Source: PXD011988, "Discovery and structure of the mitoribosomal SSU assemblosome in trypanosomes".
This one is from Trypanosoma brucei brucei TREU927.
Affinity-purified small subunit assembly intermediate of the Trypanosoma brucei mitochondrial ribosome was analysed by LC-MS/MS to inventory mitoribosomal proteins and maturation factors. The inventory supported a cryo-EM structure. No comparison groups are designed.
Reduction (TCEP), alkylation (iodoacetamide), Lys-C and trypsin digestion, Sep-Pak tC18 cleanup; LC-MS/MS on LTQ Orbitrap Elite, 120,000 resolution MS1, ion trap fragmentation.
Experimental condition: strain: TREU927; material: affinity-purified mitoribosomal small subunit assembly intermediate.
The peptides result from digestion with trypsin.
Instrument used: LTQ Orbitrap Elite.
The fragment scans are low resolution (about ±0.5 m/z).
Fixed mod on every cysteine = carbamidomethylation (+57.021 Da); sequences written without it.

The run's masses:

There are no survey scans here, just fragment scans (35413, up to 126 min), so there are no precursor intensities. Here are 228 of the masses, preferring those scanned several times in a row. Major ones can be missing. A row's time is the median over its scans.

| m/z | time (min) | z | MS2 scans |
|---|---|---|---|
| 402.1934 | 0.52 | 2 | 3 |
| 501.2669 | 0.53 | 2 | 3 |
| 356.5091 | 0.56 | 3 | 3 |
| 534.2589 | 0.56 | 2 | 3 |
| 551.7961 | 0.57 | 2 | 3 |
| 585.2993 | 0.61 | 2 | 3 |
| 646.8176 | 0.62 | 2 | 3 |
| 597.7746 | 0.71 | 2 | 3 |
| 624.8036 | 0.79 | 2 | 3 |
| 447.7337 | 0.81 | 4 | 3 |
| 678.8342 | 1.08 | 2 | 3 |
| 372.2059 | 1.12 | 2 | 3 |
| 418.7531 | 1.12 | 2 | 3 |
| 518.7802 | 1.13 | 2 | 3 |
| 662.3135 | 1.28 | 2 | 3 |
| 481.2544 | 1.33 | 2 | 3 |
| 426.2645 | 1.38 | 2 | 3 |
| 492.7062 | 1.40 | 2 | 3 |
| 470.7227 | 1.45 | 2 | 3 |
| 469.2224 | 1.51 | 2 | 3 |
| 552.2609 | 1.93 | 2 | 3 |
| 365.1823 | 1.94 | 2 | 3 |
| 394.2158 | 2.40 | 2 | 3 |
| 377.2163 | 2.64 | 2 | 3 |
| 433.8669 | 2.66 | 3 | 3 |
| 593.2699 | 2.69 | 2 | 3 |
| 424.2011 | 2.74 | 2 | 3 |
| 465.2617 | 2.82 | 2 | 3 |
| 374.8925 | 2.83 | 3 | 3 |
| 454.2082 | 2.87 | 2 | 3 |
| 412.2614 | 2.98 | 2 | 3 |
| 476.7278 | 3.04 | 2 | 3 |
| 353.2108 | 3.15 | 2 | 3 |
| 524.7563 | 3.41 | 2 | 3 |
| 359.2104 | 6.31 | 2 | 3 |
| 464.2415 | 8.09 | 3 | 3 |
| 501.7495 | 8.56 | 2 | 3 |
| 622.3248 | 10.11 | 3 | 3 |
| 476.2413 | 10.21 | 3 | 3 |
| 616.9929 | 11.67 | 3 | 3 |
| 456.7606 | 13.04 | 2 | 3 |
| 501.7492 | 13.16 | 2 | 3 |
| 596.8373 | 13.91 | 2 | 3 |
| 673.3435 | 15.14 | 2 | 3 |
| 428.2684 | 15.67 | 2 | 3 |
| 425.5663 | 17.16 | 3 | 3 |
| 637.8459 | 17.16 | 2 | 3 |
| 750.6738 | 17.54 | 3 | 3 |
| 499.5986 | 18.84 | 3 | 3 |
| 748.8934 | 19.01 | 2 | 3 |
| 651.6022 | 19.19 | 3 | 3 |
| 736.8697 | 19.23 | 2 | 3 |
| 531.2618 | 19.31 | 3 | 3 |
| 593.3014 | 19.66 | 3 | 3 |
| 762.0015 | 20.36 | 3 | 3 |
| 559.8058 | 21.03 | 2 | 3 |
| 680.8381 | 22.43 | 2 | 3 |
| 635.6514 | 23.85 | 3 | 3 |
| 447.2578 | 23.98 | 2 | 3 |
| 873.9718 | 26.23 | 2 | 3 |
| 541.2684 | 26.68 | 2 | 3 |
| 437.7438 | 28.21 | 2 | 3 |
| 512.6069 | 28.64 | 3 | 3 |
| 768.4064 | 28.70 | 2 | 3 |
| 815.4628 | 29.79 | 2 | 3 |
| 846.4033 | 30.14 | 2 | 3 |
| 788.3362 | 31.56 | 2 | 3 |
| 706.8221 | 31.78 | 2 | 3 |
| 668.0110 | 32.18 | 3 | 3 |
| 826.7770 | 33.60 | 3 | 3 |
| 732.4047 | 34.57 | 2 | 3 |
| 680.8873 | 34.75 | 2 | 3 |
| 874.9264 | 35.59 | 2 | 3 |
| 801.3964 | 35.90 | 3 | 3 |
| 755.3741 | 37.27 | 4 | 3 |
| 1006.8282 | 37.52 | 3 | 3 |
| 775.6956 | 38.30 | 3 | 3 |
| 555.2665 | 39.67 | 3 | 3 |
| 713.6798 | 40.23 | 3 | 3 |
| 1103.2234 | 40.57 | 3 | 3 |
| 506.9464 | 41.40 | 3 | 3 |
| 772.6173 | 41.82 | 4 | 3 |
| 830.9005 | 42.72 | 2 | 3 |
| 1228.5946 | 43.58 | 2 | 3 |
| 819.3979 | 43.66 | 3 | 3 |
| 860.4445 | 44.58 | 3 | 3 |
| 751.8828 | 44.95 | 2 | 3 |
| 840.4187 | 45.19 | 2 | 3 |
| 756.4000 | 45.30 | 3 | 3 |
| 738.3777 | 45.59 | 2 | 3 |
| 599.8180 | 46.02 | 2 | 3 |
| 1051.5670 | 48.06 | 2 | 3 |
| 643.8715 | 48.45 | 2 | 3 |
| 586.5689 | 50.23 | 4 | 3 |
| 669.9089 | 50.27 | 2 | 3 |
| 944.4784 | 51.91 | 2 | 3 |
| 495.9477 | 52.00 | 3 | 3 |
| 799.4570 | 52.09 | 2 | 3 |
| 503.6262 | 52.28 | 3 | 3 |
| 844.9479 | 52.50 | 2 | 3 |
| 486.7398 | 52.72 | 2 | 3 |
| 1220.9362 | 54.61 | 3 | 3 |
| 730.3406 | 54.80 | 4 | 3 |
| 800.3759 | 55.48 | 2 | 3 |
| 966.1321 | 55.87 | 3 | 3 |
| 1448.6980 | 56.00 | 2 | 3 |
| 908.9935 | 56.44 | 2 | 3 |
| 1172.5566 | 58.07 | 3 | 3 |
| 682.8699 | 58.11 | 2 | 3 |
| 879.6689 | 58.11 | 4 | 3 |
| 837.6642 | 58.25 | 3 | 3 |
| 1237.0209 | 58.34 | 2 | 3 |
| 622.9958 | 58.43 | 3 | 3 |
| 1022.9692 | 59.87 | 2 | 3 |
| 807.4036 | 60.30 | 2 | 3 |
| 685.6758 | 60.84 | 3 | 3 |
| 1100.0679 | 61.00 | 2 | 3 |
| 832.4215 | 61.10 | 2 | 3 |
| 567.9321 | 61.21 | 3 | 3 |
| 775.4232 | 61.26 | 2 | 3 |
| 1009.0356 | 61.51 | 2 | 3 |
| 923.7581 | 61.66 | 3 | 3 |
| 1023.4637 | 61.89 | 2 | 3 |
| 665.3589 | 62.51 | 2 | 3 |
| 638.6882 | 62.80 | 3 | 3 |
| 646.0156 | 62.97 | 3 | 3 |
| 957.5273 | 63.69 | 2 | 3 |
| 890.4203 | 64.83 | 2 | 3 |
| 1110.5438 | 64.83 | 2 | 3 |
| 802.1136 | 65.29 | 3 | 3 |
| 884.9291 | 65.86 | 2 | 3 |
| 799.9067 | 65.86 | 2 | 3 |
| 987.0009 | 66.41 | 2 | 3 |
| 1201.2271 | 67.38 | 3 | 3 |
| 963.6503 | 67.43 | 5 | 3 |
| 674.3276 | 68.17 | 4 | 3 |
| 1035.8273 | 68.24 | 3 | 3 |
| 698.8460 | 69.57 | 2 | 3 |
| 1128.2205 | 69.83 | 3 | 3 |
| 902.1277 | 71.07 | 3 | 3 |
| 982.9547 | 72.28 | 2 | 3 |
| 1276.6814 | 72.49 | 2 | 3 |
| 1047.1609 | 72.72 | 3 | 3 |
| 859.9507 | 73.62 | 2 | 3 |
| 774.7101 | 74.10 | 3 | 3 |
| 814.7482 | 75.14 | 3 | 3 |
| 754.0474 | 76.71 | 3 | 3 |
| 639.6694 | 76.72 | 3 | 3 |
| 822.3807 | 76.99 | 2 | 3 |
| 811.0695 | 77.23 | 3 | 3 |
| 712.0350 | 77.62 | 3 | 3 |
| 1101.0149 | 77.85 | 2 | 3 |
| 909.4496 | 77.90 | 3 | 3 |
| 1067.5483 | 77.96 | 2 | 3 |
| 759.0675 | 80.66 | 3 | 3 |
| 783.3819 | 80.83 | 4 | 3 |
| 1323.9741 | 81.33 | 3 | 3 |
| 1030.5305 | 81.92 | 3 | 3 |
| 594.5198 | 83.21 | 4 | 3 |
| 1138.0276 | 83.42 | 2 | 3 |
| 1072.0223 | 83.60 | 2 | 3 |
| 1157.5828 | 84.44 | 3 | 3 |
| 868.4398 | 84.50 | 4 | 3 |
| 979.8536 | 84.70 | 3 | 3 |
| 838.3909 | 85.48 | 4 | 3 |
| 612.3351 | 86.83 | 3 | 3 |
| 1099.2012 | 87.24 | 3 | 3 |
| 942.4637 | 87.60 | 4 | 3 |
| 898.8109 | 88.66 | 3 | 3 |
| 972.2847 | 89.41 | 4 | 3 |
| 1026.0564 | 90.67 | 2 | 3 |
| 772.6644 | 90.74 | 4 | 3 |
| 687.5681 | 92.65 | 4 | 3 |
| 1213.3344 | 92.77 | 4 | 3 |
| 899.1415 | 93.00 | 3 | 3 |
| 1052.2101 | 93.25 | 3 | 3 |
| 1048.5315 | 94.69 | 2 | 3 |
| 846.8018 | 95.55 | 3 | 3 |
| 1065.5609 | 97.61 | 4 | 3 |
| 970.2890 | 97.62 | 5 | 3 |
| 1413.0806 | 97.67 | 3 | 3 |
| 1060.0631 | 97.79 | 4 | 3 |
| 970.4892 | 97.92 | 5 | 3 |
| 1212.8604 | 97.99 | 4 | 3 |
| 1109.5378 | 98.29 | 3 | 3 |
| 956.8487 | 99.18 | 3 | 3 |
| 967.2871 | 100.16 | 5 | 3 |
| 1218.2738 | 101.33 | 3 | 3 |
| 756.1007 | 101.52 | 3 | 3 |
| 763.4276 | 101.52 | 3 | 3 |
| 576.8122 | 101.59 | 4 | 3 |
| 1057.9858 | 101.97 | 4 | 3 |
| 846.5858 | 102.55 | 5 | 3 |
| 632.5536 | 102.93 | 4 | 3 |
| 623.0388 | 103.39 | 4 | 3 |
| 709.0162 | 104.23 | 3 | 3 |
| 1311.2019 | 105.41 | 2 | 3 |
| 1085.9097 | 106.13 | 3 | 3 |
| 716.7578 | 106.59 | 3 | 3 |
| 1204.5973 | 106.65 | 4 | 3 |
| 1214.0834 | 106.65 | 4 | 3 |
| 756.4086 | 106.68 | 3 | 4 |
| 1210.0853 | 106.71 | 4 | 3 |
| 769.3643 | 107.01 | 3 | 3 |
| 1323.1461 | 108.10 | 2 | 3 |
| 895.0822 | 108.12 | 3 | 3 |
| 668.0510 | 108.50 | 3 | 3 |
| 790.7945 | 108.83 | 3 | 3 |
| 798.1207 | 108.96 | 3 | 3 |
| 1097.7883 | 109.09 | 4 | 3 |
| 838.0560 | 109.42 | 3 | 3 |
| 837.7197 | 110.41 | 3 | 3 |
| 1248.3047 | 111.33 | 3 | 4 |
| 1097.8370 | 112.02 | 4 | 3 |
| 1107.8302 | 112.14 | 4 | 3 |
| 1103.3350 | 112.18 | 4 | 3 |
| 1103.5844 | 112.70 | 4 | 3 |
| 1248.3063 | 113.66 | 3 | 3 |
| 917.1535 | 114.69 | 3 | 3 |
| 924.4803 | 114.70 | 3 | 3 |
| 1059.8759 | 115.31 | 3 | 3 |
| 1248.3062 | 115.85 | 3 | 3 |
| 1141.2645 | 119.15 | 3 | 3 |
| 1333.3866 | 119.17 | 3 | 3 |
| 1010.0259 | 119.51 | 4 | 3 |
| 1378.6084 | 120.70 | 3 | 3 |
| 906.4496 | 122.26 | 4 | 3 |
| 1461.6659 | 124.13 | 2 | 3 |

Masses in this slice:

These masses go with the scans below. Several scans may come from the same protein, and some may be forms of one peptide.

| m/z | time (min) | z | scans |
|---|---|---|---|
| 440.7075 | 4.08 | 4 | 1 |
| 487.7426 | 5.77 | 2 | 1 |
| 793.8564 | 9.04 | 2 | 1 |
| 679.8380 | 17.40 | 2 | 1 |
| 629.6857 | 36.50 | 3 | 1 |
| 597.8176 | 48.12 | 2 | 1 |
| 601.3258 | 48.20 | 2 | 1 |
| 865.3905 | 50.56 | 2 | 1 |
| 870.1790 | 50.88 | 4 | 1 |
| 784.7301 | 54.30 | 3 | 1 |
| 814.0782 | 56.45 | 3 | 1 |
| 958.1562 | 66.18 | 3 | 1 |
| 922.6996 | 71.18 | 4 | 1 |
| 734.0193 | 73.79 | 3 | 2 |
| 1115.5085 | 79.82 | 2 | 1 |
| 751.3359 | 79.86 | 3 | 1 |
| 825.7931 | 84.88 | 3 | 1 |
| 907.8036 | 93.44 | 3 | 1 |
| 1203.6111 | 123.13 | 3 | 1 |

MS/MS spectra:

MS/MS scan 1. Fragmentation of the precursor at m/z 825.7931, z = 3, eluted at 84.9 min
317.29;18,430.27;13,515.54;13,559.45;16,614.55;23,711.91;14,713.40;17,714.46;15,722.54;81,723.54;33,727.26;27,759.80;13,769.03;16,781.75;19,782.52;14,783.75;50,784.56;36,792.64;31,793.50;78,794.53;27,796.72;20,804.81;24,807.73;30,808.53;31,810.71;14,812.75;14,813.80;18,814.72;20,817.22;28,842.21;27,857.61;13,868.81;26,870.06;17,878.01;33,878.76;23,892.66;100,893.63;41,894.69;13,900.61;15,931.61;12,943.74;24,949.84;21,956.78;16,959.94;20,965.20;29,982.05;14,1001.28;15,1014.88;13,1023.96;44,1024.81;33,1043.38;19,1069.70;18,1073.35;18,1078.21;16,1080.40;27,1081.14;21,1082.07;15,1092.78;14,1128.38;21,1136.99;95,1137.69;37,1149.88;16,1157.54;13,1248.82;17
Sequence: SLLNSVKDPLCVGSLVAYELLGK
Chance of being right: 0.90
Competing matches: none in contention
Fragment matches: y3 (317.29), y4 (430.27), b5 (515.54), y5 (559.45), b6 or b11++ (614.55), y6 (722.54), y6 isotope (723.54), b15-H2O++ (783.75), b15++ (792.64), y7 (793.50), y7 isotope (794.53), b16++ (842.21), b8 (857.61), b17-H2O++ (868.81), y8 (892.66), y8 isotope (893.63), y17++ (931.61), b19++ (1023.96), b20++ (1080.40), y10 (1092.78), b21++ (1136.99), y11 (1149.88), y12 (1248.82)

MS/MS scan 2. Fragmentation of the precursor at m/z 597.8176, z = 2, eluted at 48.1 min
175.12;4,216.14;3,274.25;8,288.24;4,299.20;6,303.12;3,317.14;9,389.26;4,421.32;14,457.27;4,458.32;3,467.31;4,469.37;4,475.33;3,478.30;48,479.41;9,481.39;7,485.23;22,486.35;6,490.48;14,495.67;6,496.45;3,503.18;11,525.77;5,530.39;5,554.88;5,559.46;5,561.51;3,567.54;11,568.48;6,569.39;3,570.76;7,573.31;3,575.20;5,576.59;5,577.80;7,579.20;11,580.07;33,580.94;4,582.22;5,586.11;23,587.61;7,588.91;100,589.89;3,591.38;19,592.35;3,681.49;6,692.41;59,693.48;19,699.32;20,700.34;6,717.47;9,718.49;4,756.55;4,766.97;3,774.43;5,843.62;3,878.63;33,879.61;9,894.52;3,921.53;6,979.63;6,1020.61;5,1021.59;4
Sequence: SGATWTLGFVR
Chance of being right: 0.99
Competing matches: none in contention
Fragment matches: y1 (175.12), b3 (216.14), y2 (274.25), b4-H2O (299.20), b4 (317.14), y3 (421.32), y4 (478.30), y4 isotope (479.41), b5-H2O (485.23), b5-H2O isotope (486.35), y8++ (490.48), b5 (503.18), y9++ (525.77), parent-H2O++ (588.91), y5 (591.38), y5 isotope (592.35), y6 (692.41), y6 isotope (693.48), b7-H2O (699.32), b7-H2O isotope (700.34), b7 (717.47), b7 isotope (718.49), b8 (774.43), y7 (878.63), y7 isotope (879.61), b9 (921.53), y8 (979.63), b10 (1020.61), b10 isotope (1021.59)

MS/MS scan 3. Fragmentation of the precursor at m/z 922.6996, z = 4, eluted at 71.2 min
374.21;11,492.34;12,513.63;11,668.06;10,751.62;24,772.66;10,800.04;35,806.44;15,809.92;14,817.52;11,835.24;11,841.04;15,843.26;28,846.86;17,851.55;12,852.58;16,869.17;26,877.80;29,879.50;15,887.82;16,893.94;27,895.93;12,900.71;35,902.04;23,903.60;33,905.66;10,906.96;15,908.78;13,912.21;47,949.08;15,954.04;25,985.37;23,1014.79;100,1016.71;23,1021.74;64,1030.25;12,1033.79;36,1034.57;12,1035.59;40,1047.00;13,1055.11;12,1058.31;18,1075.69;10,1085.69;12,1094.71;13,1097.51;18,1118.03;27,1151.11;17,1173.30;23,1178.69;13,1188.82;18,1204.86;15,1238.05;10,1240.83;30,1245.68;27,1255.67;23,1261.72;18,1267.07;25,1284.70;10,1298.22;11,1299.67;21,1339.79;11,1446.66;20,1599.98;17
Sequence: unknown

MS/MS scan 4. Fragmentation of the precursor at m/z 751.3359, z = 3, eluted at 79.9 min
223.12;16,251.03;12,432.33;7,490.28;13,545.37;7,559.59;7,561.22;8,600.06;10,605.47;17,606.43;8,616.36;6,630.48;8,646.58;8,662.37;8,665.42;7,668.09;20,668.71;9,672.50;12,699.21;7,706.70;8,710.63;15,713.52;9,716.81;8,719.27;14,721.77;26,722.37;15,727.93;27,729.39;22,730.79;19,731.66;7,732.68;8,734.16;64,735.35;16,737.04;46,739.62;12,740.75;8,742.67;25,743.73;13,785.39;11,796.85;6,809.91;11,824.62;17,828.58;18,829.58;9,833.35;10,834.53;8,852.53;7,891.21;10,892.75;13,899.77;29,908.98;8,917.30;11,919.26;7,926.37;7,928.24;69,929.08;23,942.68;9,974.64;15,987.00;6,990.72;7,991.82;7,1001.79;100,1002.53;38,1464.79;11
Sequence: SYFGPMILDDEEVEDALMR + a sodium ion in place of a proton (+21.982 Da) (site open)
Chance of being right: 0.90
Competing matches: none in contention
Fragment matches: a2 (223.12), b2 (251.03), y4 (490.28), y5 (605.47), y5 isotope (606.43), b6-H2O (665.42), y11++ (672.50), b12++ (710.63), y6 (734.16), y6 isotope (735.35), y13++ (785.39), b14++ (824.62), y7 (833.35), y15++ (899.77), b16++ (917.30), y16++ (928.24), y17++ (1001.79)

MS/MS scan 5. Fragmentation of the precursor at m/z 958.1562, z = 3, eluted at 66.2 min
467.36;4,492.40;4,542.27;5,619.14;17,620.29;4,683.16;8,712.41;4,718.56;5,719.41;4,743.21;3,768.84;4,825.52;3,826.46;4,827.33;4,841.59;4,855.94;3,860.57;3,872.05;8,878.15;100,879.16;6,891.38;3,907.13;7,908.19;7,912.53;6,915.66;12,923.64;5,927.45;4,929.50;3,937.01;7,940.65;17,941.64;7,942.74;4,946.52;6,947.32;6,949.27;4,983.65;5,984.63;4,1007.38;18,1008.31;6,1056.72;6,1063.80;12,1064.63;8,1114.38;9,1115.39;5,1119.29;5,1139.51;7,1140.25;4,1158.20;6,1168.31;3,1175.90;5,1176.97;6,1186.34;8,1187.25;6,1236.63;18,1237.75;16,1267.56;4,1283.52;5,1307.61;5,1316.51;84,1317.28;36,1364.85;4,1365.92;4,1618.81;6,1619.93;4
Sequence: QLPYGSTLSLYDVAGAPGVAADLSHVDR
Chance of being right: 0.99
Competing matches: none in contention
Fragment matches: y12++ (619.14), y15++ (718.56), y17++ (825.52), b8 (860.57), y26+++ (878.15), y18++ (907.13), y8 (912.53), y27+++ (915.66), b9-H2O (929.50), b9 (947.32), y9 (983.65), y9 isotope (984.63), y20++ or b21-H2O++ (1007.38), y21++ (1063.80), y22++ (1114.38), y11 (1139.51), y24++ (1186.34), y12 (1236.63), y12 isotope (1237.75), y25++ (1267.56), y13 (1307.61), y26++ (1316.51), b16-H2O (1618.81), b16-H2O isotope (1619.93)

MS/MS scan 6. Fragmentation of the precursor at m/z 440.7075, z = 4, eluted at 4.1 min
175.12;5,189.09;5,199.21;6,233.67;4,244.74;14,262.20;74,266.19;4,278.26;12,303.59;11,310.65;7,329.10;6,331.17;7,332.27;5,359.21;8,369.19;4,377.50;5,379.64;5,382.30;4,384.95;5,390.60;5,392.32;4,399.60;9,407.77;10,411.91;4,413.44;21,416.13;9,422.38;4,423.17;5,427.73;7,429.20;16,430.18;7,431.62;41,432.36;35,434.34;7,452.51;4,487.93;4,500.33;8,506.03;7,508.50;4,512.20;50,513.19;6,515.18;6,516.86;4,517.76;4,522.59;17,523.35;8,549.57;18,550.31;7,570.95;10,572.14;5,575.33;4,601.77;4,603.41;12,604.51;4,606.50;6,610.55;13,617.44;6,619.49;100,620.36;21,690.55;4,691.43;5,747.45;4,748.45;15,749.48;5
Sequence: GHRGDPPSVAEEEHSR
Chance of being right: 0.99
Competing matches: none in contention
Fragment matches: y1 (175.12), y2 (262.20), y11+++ (413.44), y7++ (429.20), b14+++ (500.33), y9++ (522.59), y10++ (570.95), b6-NH3 (603.41), b6-NH3 isotope (604.51), y11-H2O++ (610.55), y11++ (619.49)

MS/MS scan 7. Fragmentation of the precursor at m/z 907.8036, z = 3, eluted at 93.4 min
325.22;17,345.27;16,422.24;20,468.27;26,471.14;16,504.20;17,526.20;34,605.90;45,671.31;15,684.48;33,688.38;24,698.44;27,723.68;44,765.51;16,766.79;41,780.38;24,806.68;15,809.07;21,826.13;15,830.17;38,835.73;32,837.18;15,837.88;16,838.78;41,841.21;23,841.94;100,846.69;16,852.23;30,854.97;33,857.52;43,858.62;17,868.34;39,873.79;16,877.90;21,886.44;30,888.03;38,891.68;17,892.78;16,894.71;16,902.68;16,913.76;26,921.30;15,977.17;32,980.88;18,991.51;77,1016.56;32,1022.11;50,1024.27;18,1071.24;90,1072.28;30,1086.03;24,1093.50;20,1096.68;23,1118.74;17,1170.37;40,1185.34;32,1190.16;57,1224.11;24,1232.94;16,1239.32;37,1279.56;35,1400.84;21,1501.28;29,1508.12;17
Sequence: unidentified

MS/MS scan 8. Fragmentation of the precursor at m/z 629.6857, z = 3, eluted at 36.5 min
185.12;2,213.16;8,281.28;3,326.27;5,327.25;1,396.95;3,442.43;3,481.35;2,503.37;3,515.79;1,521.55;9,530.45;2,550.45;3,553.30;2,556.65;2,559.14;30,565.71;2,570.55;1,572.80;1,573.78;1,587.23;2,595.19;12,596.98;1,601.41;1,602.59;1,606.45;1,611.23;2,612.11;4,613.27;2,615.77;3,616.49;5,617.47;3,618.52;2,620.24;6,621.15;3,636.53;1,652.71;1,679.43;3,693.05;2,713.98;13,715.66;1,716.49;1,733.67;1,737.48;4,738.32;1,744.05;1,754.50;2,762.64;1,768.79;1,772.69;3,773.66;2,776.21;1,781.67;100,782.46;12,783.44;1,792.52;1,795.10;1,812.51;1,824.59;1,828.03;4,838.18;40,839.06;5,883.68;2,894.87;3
Sequence: VLLPQNSHDPAVLNTLR
Chance of being right: 0.99
Competing matches: none in contention
Fragment matches: a2 (185.12), b2 (213.16), b3 (326.27), y8++ (442.43), y4 (503.37), y14+++ (521.55), y15+++ (559.14), y11++ (612.11), y5 (616.49), y5 isotope (617.47), y14++ (781.67), y15++ (838.18), y16++ (894.87)

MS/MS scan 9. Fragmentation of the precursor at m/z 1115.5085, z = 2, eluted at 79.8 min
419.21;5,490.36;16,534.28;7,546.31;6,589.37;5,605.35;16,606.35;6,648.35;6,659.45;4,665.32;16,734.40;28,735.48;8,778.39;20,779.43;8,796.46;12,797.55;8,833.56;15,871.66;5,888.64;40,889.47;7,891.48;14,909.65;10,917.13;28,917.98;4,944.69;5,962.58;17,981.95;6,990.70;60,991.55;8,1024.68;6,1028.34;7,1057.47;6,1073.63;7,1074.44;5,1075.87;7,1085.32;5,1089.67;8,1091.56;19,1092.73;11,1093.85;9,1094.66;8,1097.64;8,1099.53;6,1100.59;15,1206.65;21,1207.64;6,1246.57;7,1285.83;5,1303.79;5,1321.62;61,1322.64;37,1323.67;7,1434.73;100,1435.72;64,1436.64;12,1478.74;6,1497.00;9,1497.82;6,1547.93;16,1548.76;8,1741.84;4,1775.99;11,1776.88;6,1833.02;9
Compared with scan 4, the neutral mass is about 21.98 Da lighter. Recurring here: that scan's y4, y5, y6 and y7. Shifted by that mass, divided by the ion's charge: that scan's y15++ to 888.64, y16++ to 917.13, y17++ to 990.70.
Sequence: SYFGPMILDDEEVEDALMR
Chance of being right: 0.99
Competing matches: none in contention
Fragment matches: y3 (419.21), y4 (490.36), b5-H2O (534.28), y9++ (546.31), y5 (605.35), y5 isotope (606.35), b6-H2O (665.32), y6 (734.40), y6 isotope (735.48), b7-H2O (778.39), b7-H2O isotope (779.43), b7 (796.46), b7 isotope (797.55), y7 (833.56), y15++ (888.64), b8-H2O (891.48), b8 (909.65), y16++ (917.13), y8 (962.58), y17++ (990.70), b9 (1024.68), y9-H2O (1073.63), y9-H2O isotope (1074.44), y9 (1091.56), y9 isotope (1092.73), y10 (1206.65), y10 isotope (1207.64), y11 (1321.62), y11 isotope (1322.64), y12 (1434.73), y12 isotope (1435.72), b13-H2O (1478.74), y13 (1547.93), y13 isotope (1548.76), y15 (1775.99), y15 isotope (1776.88), y16 (1833.02)

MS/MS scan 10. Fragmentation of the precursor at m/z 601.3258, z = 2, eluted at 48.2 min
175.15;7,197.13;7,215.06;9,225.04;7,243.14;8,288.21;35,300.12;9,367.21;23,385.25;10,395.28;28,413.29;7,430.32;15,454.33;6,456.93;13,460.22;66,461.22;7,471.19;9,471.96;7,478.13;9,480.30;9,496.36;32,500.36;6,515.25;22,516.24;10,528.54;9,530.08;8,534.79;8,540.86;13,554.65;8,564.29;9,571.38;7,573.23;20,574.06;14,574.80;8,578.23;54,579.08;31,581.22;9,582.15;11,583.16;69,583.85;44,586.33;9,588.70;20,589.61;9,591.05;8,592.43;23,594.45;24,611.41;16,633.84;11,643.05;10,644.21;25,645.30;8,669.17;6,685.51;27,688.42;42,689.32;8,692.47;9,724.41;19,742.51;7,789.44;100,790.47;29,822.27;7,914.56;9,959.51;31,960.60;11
Sequence: ELGLTDLGDIR
Chance of being right: 0.99
Competing matches: none in contention
Fragment matches: y1 (175.15), a2 (215.06), b2-H2O (225.04), b2 (243.14), y2 (288.21), b3 (300.12), a4 or y3-H2O (385.25), b4-H2O (395.28), b4 (413.29), y4 (460.22), y4 isotope (461.22), y9++ (480.30), b5-H2O (496.36), y5 (573.23), parent-H2O++ (592.43), y6 (688.42), y6 isotope (689.32), b7-H2O (724.41), b7 (742.51), y7 (789.44), y7 isotope (790.47), b9 (914.56), y9 (959.51), y9 isotope (960.60)

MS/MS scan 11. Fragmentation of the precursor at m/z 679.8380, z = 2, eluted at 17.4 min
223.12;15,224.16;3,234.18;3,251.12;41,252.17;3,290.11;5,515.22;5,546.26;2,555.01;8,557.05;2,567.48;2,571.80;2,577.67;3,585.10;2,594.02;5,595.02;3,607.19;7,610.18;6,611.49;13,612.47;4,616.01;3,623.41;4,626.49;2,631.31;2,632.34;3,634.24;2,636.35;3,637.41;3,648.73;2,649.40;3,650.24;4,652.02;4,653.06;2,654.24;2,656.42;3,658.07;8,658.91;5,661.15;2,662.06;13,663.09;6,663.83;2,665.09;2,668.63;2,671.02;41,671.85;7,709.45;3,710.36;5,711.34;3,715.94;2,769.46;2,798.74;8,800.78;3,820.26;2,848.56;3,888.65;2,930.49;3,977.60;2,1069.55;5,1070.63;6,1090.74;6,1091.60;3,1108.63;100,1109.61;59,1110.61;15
Sequence: not identified

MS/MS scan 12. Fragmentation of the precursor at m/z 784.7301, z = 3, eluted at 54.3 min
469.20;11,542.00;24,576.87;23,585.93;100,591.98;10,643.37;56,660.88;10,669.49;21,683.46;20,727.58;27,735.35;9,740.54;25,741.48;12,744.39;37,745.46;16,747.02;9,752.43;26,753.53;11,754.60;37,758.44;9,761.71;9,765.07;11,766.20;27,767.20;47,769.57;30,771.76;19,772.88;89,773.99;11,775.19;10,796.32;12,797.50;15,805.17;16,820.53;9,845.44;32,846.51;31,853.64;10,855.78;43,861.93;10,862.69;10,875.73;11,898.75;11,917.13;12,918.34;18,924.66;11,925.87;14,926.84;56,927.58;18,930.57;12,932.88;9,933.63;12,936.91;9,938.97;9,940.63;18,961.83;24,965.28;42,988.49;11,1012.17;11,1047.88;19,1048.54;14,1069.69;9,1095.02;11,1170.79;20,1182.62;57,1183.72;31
Sequence: TDLGIPYHDAVPDLTTPELER
Chance of being right: 0.90
Competing matches: none in contention
Fragment matches: y10++ (585.93), b11++ (591.98), y5 (643.37), y6 (744.39), y6 isotope (745.46), b14++ (754.60), b15++ (805.17), y7 (845.44), b16++ (855.78), y16++ (926.84), y18++ (1012.17), b11 (1182.62), b11 isotope (1183.72)

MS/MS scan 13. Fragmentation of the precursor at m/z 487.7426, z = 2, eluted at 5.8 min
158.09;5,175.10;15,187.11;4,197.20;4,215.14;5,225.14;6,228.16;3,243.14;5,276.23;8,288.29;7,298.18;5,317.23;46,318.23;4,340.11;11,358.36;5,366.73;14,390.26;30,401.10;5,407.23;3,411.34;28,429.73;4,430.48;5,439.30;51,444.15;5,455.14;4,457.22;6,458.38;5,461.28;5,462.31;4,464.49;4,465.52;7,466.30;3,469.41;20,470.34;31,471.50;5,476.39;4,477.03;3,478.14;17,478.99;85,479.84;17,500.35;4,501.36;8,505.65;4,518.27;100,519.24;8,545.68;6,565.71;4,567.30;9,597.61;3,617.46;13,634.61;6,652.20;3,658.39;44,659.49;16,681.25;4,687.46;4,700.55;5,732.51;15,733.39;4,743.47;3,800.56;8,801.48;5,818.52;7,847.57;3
Sequence: ELDVQNEK
Chance of being right: 0.99
Competing matches: none in contention
Fragment matches: a2 (215.14), b2-H2O (225.14), b2 (243.14), y2 (276.23), b3-H2O (340.11), y6++ (366.73), y3 (390.26), b4-H2O (439.30), b4 (457.22), parent-H2O++ (478.99), y4-H2O (500.35), y4-NH3 (501.36), y4 (518.27), y4 isotope (519.24), b5-H2O (567.30), y5 (617.46), y6 (732.51), y6 isotope (733.39)

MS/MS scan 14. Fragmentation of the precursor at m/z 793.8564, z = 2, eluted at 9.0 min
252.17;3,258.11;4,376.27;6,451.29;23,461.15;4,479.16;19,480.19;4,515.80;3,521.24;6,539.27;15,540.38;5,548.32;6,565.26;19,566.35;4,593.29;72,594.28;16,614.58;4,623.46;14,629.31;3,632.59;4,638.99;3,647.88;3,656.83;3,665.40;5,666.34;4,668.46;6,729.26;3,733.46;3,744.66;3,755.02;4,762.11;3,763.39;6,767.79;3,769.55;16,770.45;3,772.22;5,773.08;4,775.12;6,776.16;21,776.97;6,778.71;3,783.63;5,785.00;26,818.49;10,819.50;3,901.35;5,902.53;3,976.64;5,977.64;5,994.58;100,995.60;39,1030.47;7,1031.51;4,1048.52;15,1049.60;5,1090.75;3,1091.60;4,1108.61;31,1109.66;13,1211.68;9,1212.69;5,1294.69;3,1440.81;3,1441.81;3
Sequence: [Gln->pyro-Glu]-QTEHNPQTEYTQK
Chance of being right: 0.99
Competing matches: none in contention
Fragment matches: y3 (376.27), a4 (451.29), b4-H2O (461.15), b4 (479.16), b4 isotope (480.19), y4 (539.27), y4 isotope (540.38), a5 (565.26), b5 (593.29), b5 isotope (594.28), y10++ (623.46), y5 (668.46), y6 (769.55), y6 isotope (770.45), parent-H2O++ (785.00), b7 (818.49), b7 isotope (819.50), b8-H2O (901.35), y8-H2O (976.64), y8 (994.58), y8 isotope (995.60), b9-H2O (1030.47), b9 (1048.52), b9 isotope (1049.60), y9-NH3 (1091.60), y9 (1108.61), y9 isotope (1109.66), b10 (1211.68), b10 isotope (1212.69), b11-H2O (1294.69), b12 (1440.81)

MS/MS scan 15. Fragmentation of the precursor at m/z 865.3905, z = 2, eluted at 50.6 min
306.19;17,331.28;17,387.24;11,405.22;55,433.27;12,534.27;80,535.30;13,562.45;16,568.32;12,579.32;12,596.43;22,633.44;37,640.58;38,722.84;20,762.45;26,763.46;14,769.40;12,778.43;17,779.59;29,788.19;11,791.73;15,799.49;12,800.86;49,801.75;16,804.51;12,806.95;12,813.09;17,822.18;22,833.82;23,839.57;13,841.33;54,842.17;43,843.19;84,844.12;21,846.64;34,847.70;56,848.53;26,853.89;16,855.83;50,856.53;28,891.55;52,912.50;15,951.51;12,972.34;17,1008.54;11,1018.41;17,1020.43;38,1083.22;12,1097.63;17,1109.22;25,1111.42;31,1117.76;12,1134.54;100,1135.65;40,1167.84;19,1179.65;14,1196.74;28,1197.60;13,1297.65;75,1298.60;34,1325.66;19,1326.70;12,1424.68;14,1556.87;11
Sequence: GDLFYNEEEVEVMR
Chance of being right: 0.99
Competing matches: none in contention
Fragment matches: y2 (306.19), y3-H2O (387.24), y3 (405.22), b4 (433.27), y4 (534.27), y4 isotope (535.30), a5 (568.32), b5 (596.43), y5 (633.44), y11++ (722.84), y6 (762.45), y6 isotope (763.46), y12++ (779.59), b7 (839.57), parent-H2O++ (856.53), y7 (891.55), b8-NH3 (951.51), y8 (1020.43), b9 (1097.63), y9 (1134.54), y9 isotope (1135.65), b10-NH3 (1179.65), b10 (1196.74), b10 isotope (1197.60), y10 (1297.65), y10 isotope (1298.60), b11 (1325.66), b11 isotope (1326.70), b12 (1424.68)

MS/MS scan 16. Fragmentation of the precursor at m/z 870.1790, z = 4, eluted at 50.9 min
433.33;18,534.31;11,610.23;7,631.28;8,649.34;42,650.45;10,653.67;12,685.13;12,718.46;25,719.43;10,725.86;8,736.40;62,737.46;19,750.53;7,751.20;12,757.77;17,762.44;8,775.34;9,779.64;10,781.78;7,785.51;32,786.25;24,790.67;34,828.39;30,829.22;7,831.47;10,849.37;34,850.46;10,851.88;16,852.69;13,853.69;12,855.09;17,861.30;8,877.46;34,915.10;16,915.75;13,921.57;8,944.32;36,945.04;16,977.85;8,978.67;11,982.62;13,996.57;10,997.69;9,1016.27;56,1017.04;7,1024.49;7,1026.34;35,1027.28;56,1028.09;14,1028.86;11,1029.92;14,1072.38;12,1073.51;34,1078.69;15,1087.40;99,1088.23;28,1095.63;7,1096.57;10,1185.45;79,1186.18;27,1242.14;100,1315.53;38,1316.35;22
Sequence: FAANEVDKPSSIIYHEQDGAPVLFISDTGNSR
Chance of being right: 0.90
Competing matches: none in contention
Fragment matches: y4 (433.33), y5 (534.31), y6-H2O (631.28), y6 (649.34), y6 isotope (650.45), y12++ (653.67), y7-H2O (718.46), y7-H2O isotope (719.43), y7 (736.40), y7 isotope (737.46), b21+++ (757.77), b22+++ (790.67), b23+++ (828.39), y8-H2O (831.47), y8 (849.37), y8 isotope (850.46), b24+++ (877.46), b25+++ (915.10), y27+++ or b27+++ (982.62), y9 (996.57), b28+++ (1016.27), b20++ or y30+++ (1087.40), b22++ (1185.45), b24++ (1315.53)

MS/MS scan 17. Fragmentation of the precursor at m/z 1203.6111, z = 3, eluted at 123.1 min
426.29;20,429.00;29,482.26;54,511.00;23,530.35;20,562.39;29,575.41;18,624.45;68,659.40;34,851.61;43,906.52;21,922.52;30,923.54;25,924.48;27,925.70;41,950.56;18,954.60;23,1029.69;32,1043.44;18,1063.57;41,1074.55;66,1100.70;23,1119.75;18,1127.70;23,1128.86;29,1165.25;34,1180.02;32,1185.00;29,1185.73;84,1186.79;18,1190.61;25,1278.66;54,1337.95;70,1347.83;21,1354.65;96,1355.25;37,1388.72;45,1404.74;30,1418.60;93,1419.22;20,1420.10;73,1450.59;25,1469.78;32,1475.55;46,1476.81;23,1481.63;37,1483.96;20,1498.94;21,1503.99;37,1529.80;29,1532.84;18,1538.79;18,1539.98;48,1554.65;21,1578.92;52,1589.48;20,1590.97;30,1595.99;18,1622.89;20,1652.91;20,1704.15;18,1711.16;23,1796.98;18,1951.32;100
Sequence: unknown

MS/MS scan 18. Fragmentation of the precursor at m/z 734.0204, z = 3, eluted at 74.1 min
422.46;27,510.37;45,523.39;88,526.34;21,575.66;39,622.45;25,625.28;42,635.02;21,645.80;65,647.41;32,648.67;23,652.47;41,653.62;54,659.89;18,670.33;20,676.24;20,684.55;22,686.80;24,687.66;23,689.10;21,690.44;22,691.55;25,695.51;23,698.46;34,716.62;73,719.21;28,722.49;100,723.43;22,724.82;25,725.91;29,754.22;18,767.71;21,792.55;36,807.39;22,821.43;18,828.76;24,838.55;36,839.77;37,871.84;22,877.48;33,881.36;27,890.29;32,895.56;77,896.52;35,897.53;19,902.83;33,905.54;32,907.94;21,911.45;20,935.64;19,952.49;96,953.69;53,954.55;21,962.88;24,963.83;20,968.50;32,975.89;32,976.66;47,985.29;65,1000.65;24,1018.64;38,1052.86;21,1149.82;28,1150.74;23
Sequence: unknown

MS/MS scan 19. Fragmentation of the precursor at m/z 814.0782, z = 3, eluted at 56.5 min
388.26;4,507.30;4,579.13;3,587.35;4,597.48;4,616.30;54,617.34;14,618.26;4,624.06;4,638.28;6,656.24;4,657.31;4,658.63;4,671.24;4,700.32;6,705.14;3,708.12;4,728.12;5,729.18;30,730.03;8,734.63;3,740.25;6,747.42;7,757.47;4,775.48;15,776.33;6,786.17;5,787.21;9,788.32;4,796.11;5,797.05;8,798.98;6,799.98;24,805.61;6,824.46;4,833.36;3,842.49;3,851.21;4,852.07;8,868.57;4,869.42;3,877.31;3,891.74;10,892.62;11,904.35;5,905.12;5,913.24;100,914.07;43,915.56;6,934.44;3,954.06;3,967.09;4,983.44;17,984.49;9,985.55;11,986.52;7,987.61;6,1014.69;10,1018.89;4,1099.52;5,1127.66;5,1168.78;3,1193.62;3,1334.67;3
Sequence: unknown

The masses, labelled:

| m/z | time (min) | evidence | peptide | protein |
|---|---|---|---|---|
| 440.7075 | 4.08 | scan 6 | GHRGDPPSVAEEEHSR | Tb05.29K2.760 |
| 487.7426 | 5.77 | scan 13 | ELDVQNEK | Tb07.28B13.760 |
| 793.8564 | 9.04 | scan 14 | [Gln->pyro-Glu]-QTEHNPQTEYTQK | Tb05.29K2.760 |
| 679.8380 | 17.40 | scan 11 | unlabelled | - |
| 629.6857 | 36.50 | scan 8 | VLLPQNSHDPAVLNTLR | Tb07.28B13.760 |
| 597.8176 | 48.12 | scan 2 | SGATWTLGFVR | Tb05.29K2.760 |
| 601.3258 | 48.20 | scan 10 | ELGLTDLGDIR | Tb05.29K2.760 |
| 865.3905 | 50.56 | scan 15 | GDLFYNEEEVEVMR | Tb05.29K2.760 |
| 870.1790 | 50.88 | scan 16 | FAANEVDKPSSIIYHEQDGAPVLFISDTGNSR | Tb08.10J17.170 |
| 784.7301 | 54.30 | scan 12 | TDLGIPYHDAVPDLTTPELER | Tb05.29K2.760 |
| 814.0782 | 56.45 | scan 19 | unlabelled | - |
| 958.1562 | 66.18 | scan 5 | QLPYGSTLSLYDVAGAPGVAADLSHVDR | malate dehydrogenase (Q387X2) |
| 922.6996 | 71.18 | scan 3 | unlabelled | - |
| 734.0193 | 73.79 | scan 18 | unlabelled | - |
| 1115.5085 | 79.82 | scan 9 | SYFGPMILDDEEVEDALMR | Tb05.29K2.760 |
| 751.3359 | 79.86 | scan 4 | SYFGPMILDDEEVEDALMR with a sodium ion in place of a proton (+21.982 Da) (unlocalised) | Tb05.29K2.760 |
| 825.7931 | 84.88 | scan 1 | SLLNSVKDPLCVGSLVAYELLGK | Tb07.28B13.760 |
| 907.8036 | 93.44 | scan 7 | unlabelled | - |
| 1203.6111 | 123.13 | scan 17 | unlabelled | - |

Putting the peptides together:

- Scans 1, 8 and 13: 3 peptides of Flagellar attachment zone protein 1 conserved domain-containing protein (Tb07.28B13.760, Q57WE8). These scans cover residues 35-57, 80-96 and 984-991 of its 4334 residues.
- Scans 2, 4, 6, 9, 10, 12, 14 and 15: 7 peptides of Uncharacterized protein (Tb05.29K2.760, Q57VV7). These scans cover residues 241-256, 261-279, 312-324, 327-351, 404-424 and 442-452 of its 493 residues.